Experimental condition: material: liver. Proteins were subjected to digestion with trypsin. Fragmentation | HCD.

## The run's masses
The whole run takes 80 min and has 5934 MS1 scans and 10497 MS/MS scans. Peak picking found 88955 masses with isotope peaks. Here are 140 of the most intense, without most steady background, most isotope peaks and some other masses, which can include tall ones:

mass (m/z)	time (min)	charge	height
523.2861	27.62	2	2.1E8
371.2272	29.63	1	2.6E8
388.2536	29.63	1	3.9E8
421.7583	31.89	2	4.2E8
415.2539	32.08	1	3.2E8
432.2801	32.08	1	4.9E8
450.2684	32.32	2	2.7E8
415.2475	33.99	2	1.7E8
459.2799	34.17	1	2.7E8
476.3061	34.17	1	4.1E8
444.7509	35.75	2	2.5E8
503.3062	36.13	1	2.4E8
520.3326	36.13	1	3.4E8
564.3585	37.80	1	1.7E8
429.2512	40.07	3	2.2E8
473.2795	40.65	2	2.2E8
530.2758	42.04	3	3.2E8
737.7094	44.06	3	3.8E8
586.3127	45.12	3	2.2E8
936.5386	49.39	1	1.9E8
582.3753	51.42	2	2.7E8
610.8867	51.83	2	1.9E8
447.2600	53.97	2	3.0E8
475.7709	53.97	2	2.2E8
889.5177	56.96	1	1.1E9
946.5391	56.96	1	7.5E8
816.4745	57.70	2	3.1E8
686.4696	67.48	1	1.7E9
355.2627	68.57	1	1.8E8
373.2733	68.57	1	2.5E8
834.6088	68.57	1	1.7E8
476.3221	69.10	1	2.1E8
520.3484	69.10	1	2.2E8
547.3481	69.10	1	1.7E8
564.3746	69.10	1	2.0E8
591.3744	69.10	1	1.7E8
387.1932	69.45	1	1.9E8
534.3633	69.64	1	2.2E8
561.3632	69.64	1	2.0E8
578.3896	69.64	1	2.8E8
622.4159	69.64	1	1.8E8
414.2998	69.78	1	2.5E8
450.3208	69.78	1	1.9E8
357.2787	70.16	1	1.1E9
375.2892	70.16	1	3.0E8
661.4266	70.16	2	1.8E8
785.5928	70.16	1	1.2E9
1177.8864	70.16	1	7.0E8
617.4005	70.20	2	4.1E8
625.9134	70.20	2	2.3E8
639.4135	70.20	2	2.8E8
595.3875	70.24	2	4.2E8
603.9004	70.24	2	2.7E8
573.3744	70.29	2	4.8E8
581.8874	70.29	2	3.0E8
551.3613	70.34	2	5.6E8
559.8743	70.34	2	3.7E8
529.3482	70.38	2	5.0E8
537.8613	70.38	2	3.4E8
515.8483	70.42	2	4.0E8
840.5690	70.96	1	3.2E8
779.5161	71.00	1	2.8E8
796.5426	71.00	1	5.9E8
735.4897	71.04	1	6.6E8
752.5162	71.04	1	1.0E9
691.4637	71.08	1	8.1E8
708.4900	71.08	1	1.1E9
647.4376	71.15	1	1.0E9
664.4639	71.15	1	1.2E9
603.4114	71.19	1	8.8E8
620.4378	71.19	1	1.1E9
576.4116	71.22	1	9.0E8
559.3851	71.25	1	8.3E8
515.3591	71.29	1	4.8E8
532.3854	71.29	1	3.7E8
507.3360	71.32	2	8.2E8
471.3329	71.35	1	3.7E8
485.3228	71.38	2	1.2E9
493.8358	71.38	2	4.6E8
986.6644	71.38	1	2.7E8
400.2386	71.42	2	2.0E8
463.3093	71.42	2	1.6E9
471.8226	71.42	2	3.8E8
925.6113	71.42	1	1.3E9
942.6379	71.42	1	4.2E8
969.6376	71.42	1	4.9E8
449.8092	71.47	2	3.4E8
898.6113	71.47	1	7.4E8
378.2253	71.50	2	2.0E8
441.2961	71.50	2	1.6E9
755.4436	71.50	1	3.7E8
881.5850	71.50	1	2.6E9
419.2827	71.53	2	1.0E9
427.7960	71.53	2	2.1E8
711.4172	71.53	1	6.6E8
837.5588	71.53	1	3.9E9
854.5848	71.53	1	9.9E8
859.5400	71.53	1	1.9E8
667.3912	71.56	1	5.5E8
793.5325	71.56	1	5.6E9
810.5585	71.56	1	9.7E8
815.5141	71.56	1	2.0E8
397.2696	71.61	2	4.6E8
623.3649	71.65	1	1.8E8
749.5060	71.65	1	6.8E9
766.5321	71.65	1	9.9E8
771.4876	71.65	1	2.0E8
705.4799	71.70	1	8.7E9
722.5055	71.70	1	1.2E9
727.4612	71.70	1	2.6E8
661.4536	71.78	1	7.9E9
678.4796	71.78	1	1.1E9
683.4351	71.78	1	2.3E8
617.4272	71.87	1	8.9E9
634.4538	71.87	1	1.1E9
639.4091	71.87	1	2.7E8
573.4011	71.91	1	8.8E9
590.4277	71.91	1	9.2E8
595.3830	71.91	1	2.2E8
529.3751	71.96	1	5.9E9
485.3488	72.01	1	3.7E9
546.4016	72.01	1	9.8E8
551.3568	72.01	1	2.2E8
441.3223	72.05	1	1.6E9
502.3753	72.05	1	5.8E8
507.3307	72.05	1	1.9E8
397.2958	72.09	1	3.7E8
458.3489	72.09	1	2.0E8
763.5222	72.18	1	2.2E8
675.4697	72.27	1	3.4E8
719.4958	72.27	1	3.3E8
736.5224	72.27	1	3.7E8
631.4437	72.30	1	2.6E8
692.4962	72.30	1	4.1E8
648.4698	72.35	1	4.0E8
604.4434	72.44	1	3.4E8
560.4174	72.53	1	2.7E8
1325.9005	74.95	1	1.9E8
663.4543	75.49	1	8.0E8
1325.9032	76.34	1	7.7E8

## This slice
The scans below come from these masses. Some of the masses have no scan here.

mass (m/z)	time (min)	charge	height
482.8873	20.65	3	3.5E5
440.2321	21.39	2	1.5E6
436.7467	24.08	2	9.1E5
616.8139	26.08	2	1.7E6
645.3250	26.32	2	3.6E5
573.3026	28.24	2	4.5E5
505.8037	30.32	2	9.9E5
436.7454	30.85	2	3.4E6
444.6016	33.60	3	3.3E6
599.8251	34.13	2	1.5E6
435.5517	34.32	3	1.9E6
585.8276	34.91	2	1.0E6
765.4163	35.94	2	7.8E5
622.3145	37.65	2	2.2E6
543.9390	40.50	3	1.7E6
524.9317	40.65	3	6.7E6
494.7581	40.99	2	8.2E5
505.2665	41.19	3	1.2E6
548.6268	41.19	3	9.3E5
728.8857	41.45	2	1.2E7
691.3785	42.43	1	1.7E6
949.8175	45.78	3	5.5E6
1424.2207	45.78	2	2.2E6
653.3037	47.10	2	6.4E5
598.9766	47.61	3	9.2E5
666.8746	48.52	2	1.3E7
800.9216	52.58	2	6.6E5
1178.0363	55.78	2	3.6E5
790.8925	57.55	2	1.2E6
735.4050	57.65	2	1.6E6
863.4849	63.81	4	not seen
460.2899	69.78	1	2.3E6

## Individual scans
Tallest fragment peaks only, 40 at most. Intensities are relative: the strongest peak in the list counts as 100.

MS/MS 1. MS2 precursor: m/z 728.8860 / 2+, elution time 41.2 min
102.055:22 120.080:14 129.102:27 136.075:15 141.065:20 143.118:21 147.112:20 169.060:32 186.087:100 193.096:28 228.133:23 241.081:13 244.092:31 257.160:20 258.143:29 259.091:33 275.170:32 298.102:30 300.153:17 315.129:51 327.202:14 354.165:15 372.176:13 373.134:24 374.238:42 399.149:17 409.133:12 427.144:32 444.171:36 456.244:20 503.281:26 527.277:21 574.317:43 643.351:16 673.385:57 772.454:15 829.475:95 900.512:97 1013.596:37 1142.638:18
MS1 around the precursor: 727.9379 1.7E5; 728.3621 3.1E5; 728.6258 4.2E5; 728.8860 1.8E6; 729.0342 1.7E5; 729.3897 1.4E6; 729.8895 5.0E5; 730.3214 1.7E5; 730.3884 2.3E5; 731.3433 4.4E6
Assigned peaks: 147.11 [y1], 275.17 [y2], 374.24 [y3], 503.28 [y4], 574.32 [y5], 673.39 [y6], 772.45 [y7], 829.48 [y8], 900.51 [y9], 1013.60 [y10], 1142.64 [y11], 186.09 [b2], 315.13 [b3], 444.17 [b4], 129.10 [y1-H2O], 257.16 [y2-H2O], 258.14 [y2-NH3], 169.06 [b2-NH3], 298.10 [b3-NH3], 427.14 [b4-NH3], 228.13 [internal VQ], 241.08 [internal EE-H2O], 244.09 [internal NE], 259.09 [internal EE], 300.15 [internal VAE], 327.20 [internal AGVV], 354.17 [internal EEL-H2O], 372.18 [internal EEL], 373.13 [internal NEE], 102.06 [immonium E]
Possible sequences: {"ANEELAGVVAEVQK": 0.99}

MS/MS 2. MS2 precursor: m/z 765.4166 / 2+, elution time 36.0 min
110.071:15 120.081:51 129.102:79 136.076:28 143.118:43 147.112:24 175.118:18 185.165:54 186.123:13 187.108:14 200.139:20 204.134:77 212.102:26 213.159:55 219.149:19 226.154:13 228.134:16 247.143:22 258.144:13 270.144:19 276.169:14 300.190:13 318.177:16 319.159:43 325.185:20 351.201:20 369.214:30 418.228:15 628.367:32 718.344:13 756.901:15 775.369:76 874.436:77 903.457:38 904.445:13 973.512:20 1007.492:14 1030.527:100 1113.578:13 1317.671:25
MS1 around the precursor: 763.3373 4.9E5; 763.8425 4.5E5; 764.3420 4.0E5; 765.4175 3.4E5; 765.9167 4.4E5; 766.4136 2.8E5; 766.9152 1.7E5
Assigned peaks: 175.12 [y1], 718.34 [y6], 775.37 [y7], 874.44 [y8], 973.51 [y9], 1030.53 [y10], 1317.67 [y13], 213.16 [b2], 300.19 [b3], 369.21 [b4-H2O], 185.17 [a2], 756.90 [prec-NH3²⁺], 187.11 [internal VS], 258.14 [internal SIG]
Possible sequences: {"LVSSIGVVGTAEQNR": 0.99}

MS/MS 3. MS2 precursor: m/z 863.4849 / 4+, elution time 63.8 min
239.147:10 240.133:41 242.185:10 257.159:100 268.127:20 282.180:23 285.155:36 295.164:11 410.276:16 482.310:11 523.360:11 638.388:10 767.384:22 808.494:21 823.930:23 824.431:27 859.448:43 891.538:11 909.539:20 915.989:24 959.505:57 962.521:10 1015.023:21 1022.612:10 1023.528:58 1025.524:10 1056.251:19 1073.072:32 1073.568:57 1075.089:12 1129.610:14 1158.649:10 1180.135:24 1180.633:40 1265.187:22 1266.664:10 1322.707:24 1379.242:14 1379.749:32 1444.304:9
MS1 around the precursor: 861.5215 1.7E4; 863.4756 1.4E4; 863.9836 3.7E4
Assigned peaks: 482.31 [y4], 767.38 [y12²⁺], 823.93 [y13²⁺], 859.45 [y14²⁺], 915.99 [y15²⁺], 959.51 [y16²⁺], 1023.53 [y17²⁺], 1073.07 [y18²⁺], 1129.61 [y19²⁺], 1180.14 [y20²⁺], 1265.19 [y22²⁺], 1322.71 [y23²⁺], 1379.24 [y24²⁺], 962.52 [y25³⁺], 1056.25 [y28³⁺], 285.16 [b2], 1015.02 [y17-NH3²⁺], 268.13 [b2-NH3], 257.16 [a2], 242.19 [internal LK], 282.18 [internal PAL], 410.28 [internal PALK], 523.36 [internal PALKI], 638.39 [internal PALKID], 824.43 [y13²⁺ 13C], 1073.57 [y18²⁺ 13C], 1180.63 [y20²⁺ 13C], 1379.75 [y24²⁺ 13C]
Possible sequences: {"[Carbamidomethyl]-QVPALKIDGITIVQSLAIMEYLEETRPIPR": 0.45}

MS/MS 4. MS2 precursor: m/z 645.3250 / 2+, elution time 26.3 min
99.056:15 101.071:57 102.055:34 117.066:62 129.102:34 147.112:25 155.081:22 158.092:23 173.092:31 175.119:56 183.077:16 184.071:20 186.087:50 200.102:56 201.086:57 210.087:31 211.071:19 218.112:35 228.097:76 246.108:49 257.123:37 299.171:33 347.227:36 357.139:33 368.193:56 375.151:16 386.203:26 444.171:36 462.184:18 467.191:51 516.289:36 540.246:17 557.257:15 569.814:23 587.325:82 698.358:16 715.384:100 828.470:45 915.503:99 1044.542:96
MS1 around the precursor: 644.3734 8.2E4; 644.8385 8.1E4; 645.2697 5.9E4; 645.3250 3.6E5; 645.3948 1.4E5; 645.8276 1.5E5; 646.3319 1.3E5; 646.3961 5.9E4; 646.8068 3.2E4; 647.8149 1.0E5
Assigned peaks: 175.12 [y1], 516.29 [y4], 587.33 [y5], 715.38 [y6], 828.47 [y7], 915.50 [y8], 1044.54 [y9], 246.11 [b2], 375.15 [b3], 462.18 [b4], 158.09 [y1-NH3], 698.36 [y6-NH3], 228.10 [b2-H2O], 357.14 [b3-H2O], 444.17 [b4-H2O], 557.26 [b5-H2O], 117.07 [a1], 218.11 [a2], 186.09 [internal AN], 200.10 [internal QA], 101.07 [immonium Q], 102.06 [immonium E]
Possible sequences: {"[Carbamidomethyl]-STESLQANVQR": 0.75}

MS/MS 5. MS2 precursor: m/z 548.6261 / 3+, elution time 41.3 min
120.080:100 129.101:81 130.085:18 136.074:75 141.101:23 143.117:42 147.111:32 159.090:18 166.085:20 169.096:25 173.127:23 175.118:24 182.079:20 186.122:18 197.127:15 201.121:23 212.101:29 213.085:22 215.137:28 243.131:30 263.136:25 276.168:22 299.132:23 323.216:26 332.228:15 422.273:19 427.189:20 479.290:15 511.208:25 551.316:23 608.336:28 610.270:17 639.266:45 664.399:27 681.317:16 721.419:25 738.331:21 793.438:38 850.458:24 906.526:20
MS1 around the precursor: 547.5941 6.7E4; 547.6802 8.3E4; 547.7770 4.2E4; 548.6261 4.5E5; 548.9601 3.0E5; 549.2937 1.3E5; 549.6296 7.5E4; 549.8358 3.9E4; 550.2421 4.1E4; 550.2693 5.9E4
Assigned peaks: 147.11 [y1], 422.27 [y3], 551.32 [y4], 664.40 [y5], 793.44 [y6], 906.53 [y7], 427.19 [b4], 639.27 [b6], 738.33 [b7], 129.10 [y1-H2O], 130.09 [y1-NH3], 299.13 [internal PNS], 511.21 [internal PNSPD], 120.08 [immonium F]
Possible sequences: {"[Carbamidomethyl]-APNSPDVLEIEFKK": 0.65}

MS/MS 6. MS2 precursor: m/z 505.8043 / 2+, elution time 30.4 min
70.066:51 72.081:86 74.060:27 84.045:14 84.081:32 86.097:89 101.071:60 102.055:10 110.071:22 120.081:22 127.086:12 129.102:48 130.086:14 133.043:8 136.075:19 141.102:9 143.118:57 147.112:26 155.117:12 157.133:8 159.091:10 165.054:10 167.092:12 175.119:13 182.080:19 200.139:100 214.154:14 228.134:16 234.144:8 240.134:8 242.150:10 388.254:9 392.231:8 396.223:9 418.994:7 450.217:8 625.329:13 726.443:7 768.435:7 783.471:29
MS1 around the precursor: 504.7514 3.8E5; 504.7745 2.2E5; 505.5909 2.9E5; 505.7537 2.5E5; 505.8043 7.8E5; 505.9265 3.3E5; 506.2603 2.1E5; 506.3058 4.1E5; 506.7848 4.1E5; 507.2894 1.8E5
Assigned peaks: 147.11 [y1], 388.25 [y3], 726.44 [y7], 783.47 [y8], 228.13 [b2], 129.10 [y1-H2O], 130.09 [y1-NH3], 101.07 [a1], 200.14 [a2], 214.15 [internal IQ-CO], 240.13 [internal PAA], 242.15 [internal IQ], 70.07 [immonium P], 72.08 [immonium V], 84.05 [immonium Q-NH3], 84.08 [immonium K-NH3], 86.10 [immonium L/I]
Possible sequences: {"[Carbamidomethyl]-AVGPAAVIQK": 0.30}

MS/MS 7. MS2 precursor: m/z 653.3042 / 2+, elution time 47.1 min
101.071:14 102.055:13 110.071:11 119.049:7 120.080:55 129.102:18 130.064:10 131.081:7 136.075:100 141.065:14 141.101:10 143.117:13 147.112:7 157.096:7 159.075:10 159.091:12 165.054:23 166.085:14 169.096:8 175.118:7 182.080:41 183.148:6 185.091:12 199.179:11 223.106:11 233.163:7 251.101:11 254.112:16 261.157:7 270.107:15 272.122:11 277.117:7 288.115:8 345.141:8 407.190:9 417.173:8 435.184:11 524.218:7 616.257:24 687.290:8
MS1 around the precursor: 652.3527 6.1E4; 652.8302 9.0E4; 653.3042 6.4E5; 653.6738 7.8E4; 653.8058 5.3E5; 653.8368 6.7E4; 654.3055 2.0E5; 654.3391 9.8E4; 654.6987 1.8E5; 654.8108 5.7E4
Assigned peaks: 182.08 [y1], 345.14 [y2], 616.26 [y5], 687.29 [y6], 159.08 [b2], 288.12 [b3], 435.18 [b4], 141.07 [b2-H2O], 270.11 [b3-H2O], 417.17 [b4-H2O], 131.08 [a2], 407.19 [a4], 141.10 [internal AP-CO], 157.10 [internal PS-CO], 169.10 [internal AP], 185.09 [internal PS], 223.11 [internal SY-CO], 233.16 [internal FL-CO], 251.10 [internal SY], 254.11 [internal PSS-H2O], 261.16 [internal FL], 272.12 [internal PSS], 277.12 [internal EF], 102.06 [immonium E], 120.08 [immonium F], 136.08 [immonium Y]
Possible sequences: {"GTEFLAAPSSYY": 0.99}

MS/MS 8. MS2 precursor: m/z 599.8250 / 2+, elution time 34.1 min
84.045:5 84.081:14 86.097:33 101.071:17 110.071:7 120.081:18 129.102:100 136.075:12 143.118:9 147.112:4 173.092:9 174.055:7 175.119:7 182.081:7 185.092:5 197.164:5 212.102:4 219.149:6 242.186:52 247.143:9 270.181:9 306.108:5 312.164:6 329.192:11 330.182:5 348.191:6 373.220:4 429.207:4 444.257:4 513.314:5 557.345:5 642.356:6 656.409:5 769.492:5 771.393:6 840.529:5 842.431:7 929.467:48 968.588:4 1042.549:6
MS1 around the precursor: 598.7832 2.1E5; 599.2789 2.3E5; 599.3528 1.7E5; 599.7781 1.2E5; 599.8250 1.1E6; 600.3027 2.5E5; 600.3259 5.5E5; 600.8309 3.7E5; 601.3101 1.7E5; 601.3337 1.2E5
Assigned peaks: 175.12 [y1], 329.19 [y3], 513.31 [y5], 642.36 [y6], 771.39 [y7], 842.43 [y8], 929.47 [y9], 1042.55 [y10], 270.18 [b2], 312.16 [y3-NH3], 129.10 [a1], 242.19 [a2], 84.05 [immonium E-H2O], 86.10 [immonium L/I]
Possible sequences: {"[Carbamidomethyl]-VISAEEALPGR": 0.80}

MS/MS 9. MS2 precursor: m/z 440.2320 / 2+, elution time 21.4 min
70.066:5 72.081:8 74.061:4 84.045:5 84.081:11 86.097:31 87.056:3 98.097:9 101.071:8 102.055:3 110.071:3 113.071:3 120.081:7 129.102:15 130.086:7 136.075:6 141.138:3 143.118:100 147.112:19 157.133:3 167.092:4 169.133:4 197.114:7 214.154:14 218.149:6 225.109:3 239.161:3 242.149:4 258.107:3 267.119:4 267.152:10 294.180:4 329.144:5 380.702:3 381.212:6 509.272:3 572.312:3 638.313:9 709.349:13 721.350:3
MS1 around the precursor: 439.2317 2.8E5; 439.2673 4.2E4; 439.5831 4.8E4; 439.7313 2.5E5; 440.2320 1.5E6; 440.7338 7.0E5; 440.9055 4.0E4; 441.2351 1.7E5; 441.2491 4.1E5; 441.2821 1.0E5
Assigned peaks: 147.11 [y1], 218.15 [y2], 381.21 [y3], 509.27 [y4], 638.31 [y5], 709.35 [y6], 242.15 [b2], 129.10 [y1-H2O], 130.09 [y1-NH3], 143.12 [a1], 214.15 [a2], 258.11 [internal EQ], 329.14 [internal AEQ], 84.05 [immonium E-H2O], 84.08 [immonium K-NH3], 86.10 [immonium L/I], 101.07 [immonium Q], 102.06 [immonium E], 136.08 [immonium Y]
Possible sequences: {"[Carbamidomethyl]-LAEQYAK": 0.90}

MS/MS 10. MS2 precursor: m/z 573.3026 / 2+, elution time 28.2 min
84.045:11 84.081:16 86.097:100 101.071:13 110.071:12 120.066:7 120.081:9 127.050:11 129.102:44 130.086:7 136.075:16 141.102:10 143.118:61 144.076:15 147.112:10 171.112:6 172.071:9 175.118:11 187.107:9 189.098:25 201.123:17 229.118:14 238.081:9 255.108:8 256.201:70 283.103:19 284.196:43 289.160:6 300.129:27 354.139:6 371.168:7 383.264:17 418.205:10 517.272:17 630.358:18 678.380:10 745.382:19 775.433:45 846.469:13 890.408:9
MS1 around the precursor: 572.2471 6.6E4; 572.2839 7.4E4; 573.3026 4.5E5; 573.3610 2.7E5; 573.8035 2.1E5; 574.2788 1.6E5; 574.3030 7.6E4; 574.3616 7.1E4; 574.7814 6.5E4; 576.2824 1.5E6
Assigned peaks: 147.11 [y1], 678.38 [y6], 775.43 [y7], 846.47 [y8], 172.07 [b1], 300.13 [b2], 371.17 [b3], 129.10 [y1-H2O], 130.09 [y1-NH3], 283.10 [b2-NH3], 354.14 [b3-NH3], 144.08 [a1], 84.05 [immonium Q-NH3], 84.08 [immonium K-NH3], 86.10 [immonium L/I], 101.07 [immonium Q], 136.08 [immonium Y]
Possible sequences: {"[Carbamidomethyl]-NQAPPGLYTK": 0.75}

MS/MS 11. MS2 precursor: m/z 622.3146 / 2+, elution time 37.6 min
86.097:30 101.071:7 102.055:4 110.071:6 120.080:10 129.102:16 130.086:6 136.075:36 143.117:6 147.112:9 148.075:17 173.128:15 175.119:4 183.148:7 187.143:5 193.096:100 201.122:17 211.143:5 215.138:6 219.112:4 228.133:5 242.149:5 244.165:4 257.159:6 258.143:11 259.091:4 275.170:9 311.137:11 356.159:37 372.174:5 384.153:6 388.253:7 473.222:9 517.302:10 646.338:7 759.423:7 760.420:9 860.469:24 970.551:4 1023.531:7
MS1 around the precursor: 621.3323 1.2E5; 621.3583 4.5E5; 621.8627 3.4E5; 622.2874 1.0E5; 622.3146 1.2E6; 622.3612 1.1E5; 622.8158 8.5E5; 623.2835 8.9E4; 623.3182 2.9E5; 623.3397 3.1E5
Assigned peaks: 147.11 [y1], 275.17 [y2], 388.25 [y3], 646.34 [y5], 759.42 [y6], 860.47 [y7], 1023.53 [y8], 384.15 [b2], 129.10 [y1-H2O], 130.09 [y1-NH3], 257.16 [y2-H2O], 258.14 [y2-NH3], 193.10 [a1], 356.16 [a2], 187.14 [internal TL-CO], 215.14 [internal TL], 242.15 [internal IQ], 259.09 [internal EE], 372.17 [internal LEE], 473.22 [internal TLEE], 86.10 [immonium L/I], 101.07 [immonium Q], 102.06 [immonium E], 136.08 [immonium Y]
Possible sequences: {"[Carbamidomethyl]-YYTLEEIQK": 0.85}

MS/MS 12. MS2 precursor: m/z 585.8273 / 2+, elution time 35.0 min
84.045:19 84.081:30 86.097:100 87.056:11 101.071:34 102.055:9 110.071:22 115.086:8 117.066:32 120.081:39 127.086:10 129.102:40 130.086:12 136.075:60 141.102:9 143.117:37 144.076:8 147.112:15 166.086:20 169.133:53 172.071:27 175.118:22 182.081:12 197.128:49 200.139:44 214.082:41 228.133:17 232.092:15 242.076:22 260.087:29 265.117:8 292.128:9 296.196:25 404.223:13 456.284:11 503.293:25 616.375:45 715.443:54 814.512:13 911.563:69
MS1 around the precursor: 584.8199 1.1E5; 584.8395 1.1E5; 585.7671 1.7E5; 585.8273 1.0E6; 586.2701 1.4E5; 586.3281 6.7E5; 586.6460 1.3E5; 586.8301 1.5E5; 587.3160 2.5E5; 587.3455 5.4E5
Assigned peaks: 175.12 [y1], 404.22 [y4], 503.29 [y5], 616.38 [y6], 715.44 [y7], 814.51 [y8], 911.56 [y9], 456.28 [y9²⁺], 260.09 [b2], 242.08 [b2-H2O], 117.07 [a1], 232.09 [a2], 169.13 [internal PV-CO], 197.13 [internal PV], 296.20 [internal PVV], 86.10 [immonium L/I]
Possible sequences: {"[Carbamidomethyl]-SDPVVIVSAAR": 0.70}

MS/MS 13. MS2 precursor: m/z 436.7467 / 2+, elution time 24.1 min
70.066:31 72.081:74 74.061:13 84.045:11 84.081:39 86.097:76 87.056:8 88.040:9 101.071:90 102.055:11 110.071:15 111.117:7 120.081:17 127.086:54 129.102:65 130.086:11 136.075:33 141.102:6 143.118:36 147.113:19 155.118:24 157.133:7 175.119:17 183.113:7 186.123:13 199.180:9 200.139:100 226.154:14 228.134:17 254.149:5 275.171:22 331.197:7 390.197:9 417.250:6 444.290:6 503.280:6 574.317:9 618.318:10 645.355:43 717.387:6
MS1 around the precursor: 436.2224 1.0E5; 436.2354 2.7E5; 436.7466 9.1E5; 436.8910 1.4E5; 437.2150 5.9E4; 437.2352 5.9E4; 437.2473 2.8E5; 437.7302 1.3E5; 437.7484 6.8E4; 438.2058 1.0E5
Assigned peaks: 147.11 [y1], 275.17 [y3], 390.20 [y4], 503.28 [y5], 574.32 [y6], 645.36 [y7], 228.13 [b2], 129.10 [y1-H2O], 130.09 [y1-NH3], 101.07 [a1], 200.14 [a2], 72.08 [immonium V], 84.08 [immonium K-NH3], 86.10 [immonium L/I], 88.04 [immonium D]
Possible sequences: {"[Carbamidomethyl]-AVAALDGAK": 0.70}

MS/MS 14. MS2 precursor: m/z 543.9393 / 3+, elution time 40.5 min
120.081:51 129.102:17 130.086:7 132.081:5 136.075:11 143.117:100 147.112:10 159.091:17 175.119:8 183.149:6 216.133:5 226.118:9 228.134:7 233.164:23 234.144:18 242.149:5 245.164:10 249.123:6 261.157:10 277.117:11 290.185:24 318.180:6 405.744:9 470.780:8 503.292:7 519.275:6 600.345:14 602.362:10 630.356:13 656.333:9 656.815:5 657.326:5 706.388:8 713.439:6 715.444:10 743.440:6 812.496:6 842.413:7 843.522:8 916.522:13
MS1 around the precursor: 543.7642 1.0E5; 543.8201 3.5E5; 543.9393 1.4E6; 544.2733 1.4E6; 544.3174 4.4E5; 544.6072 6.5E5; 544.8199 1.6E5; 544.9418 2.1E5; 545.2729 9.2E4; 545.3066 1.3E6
Assigned peaks: 147.11 [y1], 234.14 [y2], 519.28 [y5], 656.33 [y6], 842.41 [y7], 656.82 [y11²⁺], 318.18 [b2], 129.10 [y1-H2O], 130.09 [y1-NH3], 216.13 [y2-H2O], 143.12 [a1], 290.19 [a2], 228.13 [internal IN], 233.16 [internal FI-CO], 261.16 [internal FI], 120.08 [immonium F], 159.09 [immonium W]
Possible sequences: {"[Carbamidomethyl]-IFINNEWHDAVSK": 0.55, "[Carbamidomethyl]-LFINNEWHDAVSK": 0.15}
Mass alone cannot separate the I and L versions.

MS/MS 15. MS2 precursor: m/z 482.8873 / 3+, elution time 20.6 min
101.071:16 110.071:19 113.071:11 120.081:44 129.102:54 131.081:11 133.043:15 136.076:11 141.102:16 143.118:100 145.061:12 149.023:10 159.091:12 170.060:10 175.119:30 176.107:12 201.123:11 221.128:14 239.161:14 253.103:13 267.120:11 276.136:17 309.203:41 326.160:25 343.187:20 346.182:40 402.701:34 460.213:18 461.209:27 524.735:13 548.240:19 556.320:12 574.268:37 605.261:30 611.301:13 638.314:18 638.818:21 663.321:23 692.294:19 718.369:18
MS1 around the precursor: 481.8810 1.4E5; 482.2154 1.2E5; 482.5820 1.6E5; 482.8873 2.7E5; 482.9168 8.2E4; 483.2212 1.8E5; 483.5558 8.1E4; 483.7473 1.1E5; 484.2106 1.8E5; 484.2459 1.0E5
Assigned peaks: 175.12 [y1], 346.18 [y3], 461.21 [y4], 548.24 [y5], 605.26 [y6], 692.29 [y7], 343.19 [b2], 611.30 [b5], 326.16 [b2-NH3], 159.09 [immonium W]
Possible sequences: {"WRPGNSGSGSDGNR": 0.99}

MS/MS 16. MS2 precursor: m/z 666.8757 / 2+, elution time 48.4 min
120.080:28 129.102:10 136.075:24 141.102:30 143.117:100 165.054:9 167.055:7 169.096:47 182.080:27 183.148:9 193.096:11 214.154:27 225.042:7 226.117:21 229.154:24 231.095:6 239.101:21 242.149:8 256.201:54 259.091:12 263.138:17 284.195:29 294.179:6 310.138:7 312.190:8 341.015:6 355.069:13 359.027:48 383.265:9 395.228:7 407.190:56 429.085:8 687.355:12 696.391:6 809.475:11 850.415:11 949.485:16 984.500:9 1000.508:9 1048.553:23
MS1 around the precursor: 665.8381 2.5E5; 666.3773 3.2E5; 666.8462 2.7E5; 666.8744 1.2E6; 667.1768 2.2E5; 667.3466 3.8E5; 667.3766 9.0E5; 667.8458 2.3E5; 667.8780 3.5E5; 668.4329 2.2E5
Assigned peaks: 182.08 [y1], 239.10 [y2], 310.14 [y3], 407.19 [y4], 312.19 [b3], 294.18 [b3-H2O], 809.48 [b8-H2O], 183.15 [a2], 284.20 [a3], 226.12 [internal PAG], 136.08 [immonium Y]
Possible sequences: {"LPTITTVTVPAGY": 0.90}

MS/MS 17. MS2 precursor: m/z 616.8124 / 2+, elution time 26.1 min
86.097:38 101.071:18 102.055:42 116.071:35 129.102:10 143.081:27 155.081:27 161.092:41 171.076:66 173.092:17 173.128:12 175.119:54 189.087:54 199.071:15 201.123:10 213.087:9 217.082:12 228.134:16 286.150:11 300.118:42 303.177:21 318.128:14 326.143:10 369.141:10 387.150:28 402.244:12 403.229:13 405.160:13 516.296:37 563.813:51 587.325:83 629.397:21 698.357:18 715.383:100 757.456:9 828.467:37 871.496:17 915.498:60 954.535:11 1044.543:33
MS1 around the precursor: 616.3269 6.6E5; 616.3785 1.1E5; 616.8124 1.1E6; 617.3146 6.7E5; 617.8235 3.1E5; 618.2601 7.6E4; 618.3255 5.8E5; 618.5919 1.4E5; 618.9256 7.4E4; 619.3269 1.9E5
Assigned peaks: 175.12 [y1], 303.18 [y2], 402.24 [y3], 587.33 [y5], 715.38 [y6], 828.47 [y7], 915.50 [y8], 1044.54 [y9], 189.09 [b2], 318.13 [b3], 405.16 [b4], 286.15 [y2-NH3], 698.36 [y6-NH3], 171.08 [b2-H2O], 300.12 [b3-H2O], 387.15 [b4-H2O], 161.09 [a2], 173.13 [internal SL-CO], 199.07 [internal ES-H2O], 201.12 [internal SL], 217.08 [internal ES], 228.13 [internal VQ], 86.10 [immonium L/I], 101.07 [immonium Q], 102.06 [immonium E]
Possible sequences: {"STESLQANVQR": 0.99}

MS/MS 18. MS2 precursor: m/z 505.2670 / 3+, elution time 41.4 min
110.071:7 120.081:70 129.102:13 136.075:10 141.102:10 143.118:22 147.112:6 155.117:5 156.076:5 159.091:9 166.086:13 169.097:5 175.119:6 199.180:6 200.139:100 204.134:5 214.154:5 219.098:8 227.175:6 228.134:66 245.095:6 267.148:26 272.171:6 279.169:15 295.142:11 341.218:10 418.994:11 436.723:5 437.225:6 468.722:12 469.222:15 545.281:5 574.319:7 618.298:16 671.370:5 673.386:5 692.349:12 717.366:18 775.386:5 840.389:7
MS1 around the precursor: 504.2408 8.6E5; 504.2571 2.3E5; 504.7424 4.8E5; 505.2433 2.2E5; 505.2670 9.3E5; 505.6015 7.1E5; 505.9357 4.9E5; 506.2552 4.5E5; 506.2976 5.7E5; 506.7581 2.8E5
Assigned peaks: 147.11 [y1], 574.32 [y5], 673.39 [y6], 129.10 [y1-H2O]
Possible sequences: {"[Carbamidomethyl]-ANEELAGVVAEVQK": 0.35}

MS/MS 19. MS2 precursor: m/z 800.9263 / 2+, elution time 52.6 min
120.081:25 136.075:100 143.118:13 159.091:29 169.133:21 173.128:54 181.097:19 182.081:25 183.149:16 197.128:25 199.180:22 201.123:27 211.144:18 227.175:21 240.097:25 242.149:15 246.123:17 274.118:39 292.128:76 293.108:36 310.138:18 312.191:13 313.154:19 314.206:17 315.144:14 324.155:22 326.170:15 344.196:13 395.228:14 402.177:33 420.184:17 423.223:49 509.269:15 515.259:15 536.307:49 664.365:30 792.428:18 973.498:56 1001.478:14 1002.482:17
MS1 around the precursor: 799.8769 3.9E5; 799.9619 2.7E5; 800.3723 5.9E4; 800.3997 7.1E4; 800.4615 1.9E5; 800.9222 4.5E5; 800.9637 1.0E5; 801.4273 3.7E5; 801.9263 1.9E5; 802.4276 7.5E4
Assigned peaks: 182.08 [y1], 310.14 [y2], 973.50 [y8], 227.18 [b2], 314.21 [b3], 292.13 [y2-H2O], 293.11 [y2-NH3], 420.18 [y3-H2O], 199.18 [a2], 324.16 [internal PPE], 326.17 [internal PEV], 402.18 [internal SWQ], 423.22 [internal PPEV], 515.26 [internal ISWQ], 536.31 [internal PPEVI], 664.37 [internal PPEVIQ], 136.08 [immonium Y], 159.09 [immonium W]
Possible sequences: {"IISWQPPEVIQQY": 0.60}

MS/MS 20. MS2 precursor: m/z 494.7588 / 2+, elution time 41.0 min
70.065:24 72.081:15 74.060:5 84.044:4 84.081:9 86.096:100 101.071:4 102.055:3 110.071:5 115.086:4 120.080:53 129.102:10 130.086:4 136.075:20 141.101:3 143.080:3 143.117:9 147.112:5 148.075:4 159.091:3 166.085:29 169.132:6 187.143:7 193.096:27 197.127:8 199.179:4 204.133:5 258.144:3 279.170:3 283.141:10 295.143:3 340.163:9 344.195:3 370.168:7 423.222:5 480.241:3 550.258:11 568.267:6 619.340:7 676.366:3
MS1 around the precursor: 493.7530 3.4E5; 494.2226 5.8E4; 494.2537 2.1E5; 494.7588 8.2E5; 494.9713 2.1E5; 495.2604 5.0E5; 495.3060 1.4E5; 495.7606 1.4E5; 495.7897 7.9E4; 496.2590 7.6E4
Assigned peaks: none made
Possible sequences: none found

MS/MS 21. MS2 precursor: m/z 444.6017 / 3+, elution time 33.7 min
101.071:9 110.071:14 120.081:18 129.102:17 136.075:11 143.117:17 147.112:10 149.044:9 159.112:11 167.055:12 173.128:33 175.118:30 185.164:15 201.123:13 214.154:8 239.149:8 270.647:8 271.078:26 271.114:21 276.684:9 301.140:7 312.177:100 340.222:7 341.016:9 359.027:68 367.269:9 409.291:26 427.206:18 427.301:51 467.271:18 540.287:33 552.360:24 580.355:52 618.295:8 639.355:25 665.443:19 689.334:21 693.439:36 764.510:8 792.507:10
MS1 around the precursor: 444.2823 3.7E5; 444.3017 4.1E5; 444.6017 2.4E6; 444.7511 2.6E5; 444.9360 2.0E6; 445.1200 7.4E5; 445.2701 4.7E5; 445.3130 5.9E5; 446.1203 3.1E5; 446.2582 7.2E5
Assigned peaks: 175.12 [y1], 312.18 [y2], 427.21 [y3], 540.29 [y4], 270.65 [y4²⁺], 639.36 [y5], 467.27 [b5], 580.36 [b6], 693.44 [b7], 792.51 [b8], 239.15 [b2-NH3], 120.08 [b2-NH3²⁺], 552.36 [a6], 665.44 [a7], 764.51 [a8], 110.07 [immonium H]
Possible sequences: {"VRPGGLLVIDHR": 0.99}

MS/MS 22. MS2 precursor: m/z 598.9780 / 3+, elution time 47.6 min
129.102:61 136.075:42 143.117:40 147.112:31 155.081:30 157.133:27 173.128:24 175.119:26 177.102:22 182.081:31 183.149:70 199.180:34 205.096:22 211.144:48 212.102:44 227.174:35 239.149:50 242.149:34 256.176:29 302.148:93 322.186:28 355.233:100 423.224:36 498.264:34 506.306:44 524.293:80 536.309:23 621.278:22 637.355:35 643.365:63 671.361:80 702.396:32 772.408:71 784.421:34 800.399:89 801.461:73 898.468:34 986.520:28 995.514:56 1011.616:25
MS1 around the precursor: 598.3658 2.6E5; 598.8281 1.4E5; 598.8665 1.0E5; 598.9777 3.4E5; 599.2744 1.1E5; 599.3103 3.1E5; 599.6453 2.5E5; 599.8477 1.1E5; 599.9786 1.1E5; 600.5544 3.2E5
Assigned peaks: 147.11 [y1], 423.22 [y3], 536.31 [y4], 637.36 [y5], 784.42 [y6], 898.47 [y7], 995.51 [y8], 498.26 [y8²⁺], 256.18 [b2], 524.29 [b6], 671.36 [b7], 800.40 [b8], 129.10 [y1-H2O], 239.15 [b2-NH3], 643.37 [a7], 772.41 [a8], 212.10 [internal PGG]
Possible sequences: {"VRPGGGFEPNFTLFEK": 0.99}

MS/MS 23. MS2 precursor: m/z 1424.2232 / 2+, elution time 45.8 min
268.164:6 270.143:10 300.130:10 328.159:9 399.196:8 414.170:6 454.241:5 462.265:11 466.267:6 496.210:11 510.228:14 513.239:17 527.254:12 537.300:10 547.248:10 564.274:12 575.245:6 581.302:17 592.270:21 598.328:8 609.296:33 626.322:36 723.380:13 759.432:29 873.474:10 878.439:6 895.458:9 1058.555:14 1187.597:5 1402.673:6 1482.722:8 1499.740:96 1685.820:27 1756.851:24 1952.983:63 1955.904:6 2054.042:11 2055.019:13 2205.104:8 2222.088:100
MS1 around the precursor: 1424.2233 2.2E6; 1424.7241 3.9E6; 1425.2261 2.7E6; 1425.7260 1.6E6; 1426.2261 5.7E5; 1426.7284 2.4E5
Assigned peaks: 462.27 [y4], 759.43 [y7], 873.47 [y8], 1058.56 [y10], 1187.60 [y11], 1402.67 [y13], 1499.74 [y14], 1685.82 [y15], 1756.85 [y16], 1952.98 [y18], 527.25 [b5], 626.32 [b6], 723.38 [b7], 895.46 [b9], 1482.72 [y14-NH3], 510.23 [b5-NH3], 609.30 [b6-NH3], 878.44 [b9-NH3], 598.33 [a6], 268.16 [internal VPA], 270.14 [internal PAT], 300.13 [internal NAN], 328.16 [internal NNV], 399.20 [internal ANNV], 414.17 [internal NANN], 454.24 [internal PVAW], 466.27 [internal PATPV], 537.30 [internal PATPVA]
Possible sequences: {"LNANNVPATPVAWPSQEGQNPSLSSIR": 0.99}

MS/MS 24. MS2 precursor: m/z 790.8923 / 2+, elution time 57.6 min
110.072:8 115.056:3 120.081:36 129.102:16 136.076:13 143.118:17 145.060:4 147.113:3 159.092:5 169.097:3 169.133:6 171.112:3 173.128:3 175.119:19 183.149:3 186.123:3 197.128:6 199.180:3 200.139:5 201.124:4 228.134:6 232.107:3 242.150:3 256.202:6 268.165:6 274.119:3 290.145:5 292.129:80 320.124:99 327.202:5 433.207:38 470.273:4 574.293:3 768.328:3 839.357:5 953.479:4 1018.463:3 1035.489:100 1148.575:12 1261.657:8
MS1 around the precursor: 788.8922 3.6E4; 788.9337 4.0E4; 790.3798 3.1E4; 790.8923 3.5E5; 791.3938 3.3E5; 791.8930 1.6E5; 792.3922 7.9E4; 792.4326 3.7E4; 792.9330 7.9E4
Assigned peaks: 175.12 [y1], 290.15 [y2], 768.33 [y5], 1035.49 [y8], 1148.58 [y9], 1261.66 [y10], 320.12 [b2], 433.21 [b3], 1018.46 [y8-NH3], 145.06 [a1], 292.13 [a2], 143.12 [internal VA-CO], 169.13 [internal PV-CO], 171.11 [internal VA], 197.13 [internal PV], 268.17 [internal PVA], 120.08 [immonium F], 136.08 [immonium Y], 159.09 [immonium W]
Possible sequences: {"[Carbamidomethyl]-DFLIPVAWYEDR": 0.70}

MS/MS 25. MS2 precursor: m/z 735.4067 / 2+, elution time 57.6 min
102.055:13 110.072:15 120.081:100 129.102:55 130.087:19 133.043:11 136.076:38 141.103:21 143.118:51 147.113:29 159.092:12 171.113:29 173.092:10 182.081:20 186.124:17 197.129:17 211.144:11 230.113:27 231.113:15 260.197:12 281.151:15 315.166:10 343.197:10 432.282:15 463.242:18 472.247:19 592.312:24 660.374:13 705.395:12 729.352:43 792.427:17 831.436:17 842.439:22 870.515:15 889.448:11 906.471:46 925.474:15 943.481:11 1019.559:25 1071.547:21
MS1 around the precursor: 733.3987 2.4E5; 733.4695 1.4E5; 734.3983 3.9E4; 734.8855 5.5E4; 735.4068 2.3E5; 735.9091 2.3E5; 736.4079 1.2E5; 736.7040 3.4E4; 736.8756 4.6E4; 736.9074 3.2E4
Assigned peaks: 182.08 [y1], 281.15 [y2], 171.11 [b2], 660.37 [b6], 870.52 [b8], 792.43 [y7-H2O], 592.31 [y10-NH3²⁺], 143.12 [a2], 343.20 [internal VDK], 120.08 [immonium F], 136.08 [immonium Y]
Possible sequences: {"GLVDKFPLFTAVY": 0.70}

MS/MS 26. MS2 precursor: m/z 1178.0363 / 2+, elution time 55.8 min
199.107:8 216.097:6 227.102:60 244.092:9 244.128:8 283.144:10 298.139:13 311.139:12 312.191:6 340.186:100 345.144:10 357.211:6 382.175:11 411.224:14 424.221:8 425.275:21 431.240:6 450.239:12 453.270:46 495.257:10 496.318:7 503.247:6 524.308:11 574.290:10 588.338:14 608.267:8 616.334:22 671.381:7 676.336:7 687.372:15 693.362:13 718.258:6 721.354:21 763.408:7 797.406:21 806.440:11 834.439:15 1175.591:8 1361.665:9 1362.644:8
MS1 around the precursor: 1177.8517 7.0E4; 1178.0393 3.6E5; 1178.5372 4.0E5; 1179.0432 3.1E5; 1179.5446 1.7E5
Assigned peaks: 431.24 [y3], 1175.59 [y9], 1361.67 [y10], 244.09 [b2], 345.14 [b3], 718.26 [b6], 216.10 [a2]
Possible sequences: {"[Carbamidomethyl]-GETDEEYLWC[Carbamidomethyl]IEQTLHFK": 0.35}

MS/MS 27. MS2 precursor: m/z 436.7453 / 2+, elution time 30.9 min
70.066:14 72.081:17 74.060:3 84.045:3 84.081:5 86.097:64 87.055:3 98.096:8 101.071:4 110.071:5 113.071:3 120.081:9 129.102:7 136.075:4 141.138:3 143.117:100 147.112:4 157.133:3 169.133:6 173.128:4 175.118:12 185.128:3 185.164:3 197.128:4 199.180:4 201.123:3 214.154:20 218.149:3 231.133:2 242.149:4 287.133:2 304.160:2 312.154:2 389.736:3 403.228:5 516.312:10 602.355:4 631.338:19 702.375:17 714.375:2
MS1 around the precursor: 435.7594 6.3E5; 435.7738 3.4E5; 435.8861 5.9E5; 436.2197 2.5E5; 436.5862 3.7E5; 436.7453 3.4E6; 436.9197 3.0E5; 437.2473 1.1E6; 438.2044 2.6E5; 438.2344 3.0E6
Assigned peaks: 175.12 [y1], 304.16 [y2], 403.23 [y3], 516.31 [y4], 631.34 [y5], 702.38 [y6], 242.15 [b2], 287.13 [y2-NH3], 143.12 [a1], 214.15 [a2], 72.08 [immonium V], 84.05 [immonium E-H2O], 86.10 [immonium L/I]
Possible sequences: {"[Carbamidomethyl]-LADLVER": 0.85}

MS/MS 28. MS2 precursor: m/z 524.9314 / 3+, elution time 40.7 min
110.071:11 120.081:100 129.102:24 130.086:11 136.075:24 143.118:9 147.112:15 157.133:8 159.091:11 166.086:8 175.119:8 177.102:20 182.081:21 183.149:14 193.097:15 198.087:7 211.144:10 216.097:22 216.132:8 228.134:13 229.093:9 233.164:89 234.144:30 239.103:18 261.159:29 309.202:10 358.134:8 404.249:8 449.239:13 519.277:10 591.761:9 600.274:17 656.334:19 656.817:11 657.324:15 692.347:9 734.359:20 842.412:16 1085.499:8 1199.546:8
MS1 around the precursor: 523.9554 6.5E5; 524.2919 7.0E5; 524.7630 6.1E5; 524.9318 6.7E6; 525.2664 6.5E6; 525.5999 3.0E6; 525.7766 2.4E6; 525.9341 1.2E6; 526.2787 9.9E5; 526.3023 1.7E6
Assigned peaks: 147.11 [y1], 234.14 [y2], 404.25 [y4], 519.28 [y5], 656.33 [y6], 842.41 [y7], 1085.50 [y9], 1199.55 [y10], 600.27 [y10²⁺], 656.82 [y11²⁺], 261.16 [b2], 129.10 [y1-H2O], 130.09 [y1-NH3], 216.13 [y2-H2O], 591.76 [y10-NH3²⁺], 233.16 [a2], 228.13 [internal IN], 229.09 [internal NN], 358.13 [internal NNE], 110.07 [immonium H], 120.08 [immonium F], 159.09 [immonium W], 657.32 [y11²⁺ 13C]
Possible sequences: {"LFINNEWHDAVSK": 0.50, "IFINNEWHDAVSK": 0.50}
Mass alone cannot separate the I and L versions.

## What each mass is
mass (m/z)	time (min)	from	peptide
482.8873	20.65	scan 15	WRPGNSGSGSDGNR
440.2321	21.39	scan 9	[Carbamidomethyl]-LAEQYAK
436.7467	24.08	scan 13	[Carbamidomethyl]-AVAALDGAK (uncertain)
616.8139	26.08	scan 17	STESLQANVQR
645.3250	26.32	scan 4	[Carbamidomethyl]-STESLQANVQR (uncertain)
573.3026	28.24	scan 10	[Carbamidomethyl]-NQAPPGLYTK (uncertain)
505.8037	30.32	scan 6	[Carbamidomethyl]-AVGPAAVIQK (only a guess)
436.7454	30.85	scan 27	[Carbamidomethyl]-LADLVER
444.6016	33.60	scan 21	VRPGGLLVIDHR
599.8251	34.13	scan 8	[Carbamidomethyl]-VISAEEALPGR (uncertain)
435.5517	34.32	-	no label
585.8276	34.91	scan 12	[Carbamidomethyl]-SDPVVIVSAAR (uncertain)
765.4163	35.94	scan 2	LVSSIGVVGTAEQNR
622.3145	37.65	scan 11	[Carbamidomethyl]-YYTLEEIQK
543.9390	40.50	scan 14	[Carbamidomethyl]-IFINNEWHDAVSK (uncertain)
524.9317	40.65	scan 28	LFINNEWHDAVSK (I or L uncertain)
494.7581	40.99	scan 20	no label
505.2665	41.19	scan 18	[Carbamidomethyl]-ANEELAGVVAEVQK (only a guess)
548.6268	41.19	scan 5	[Carbamidomethyl]-APNSPDVLEIEFKK (uncertain)
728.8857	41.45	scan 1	ANEELAGVVAEVQK
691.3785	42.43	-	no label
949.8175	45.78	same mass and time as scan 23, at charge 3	LNANNVPATPVAWPSQEGQNPSLSSIR
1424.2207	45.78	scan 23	LNANNVPATPVAWPSQEGQNPSLSSIR
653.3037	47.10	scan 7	GTEFLAAPSSYY
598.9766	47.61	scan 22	VRPGGGFEPNFTLFEK
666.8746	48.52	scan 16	LPTITTVTVPAGY
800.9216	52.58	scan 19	IISWQPPEVIQQY (uncertain)
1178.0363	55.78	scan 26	[Carbamidomethyl]-GETDEEYLWC[Carbamidomethyl]IEQTLHFK (only a guess)
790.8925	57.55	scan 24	[Carbamidomethyl]-DFLIPVAWYEDR (uncertain)
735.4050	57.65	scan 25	GLVDKFPLFTAVY (uncertain)
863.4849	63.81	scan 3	[Carbamidomethyl]-QVPALKIDGITIVQSLAIMEYLEETRPIPR (only a guess)
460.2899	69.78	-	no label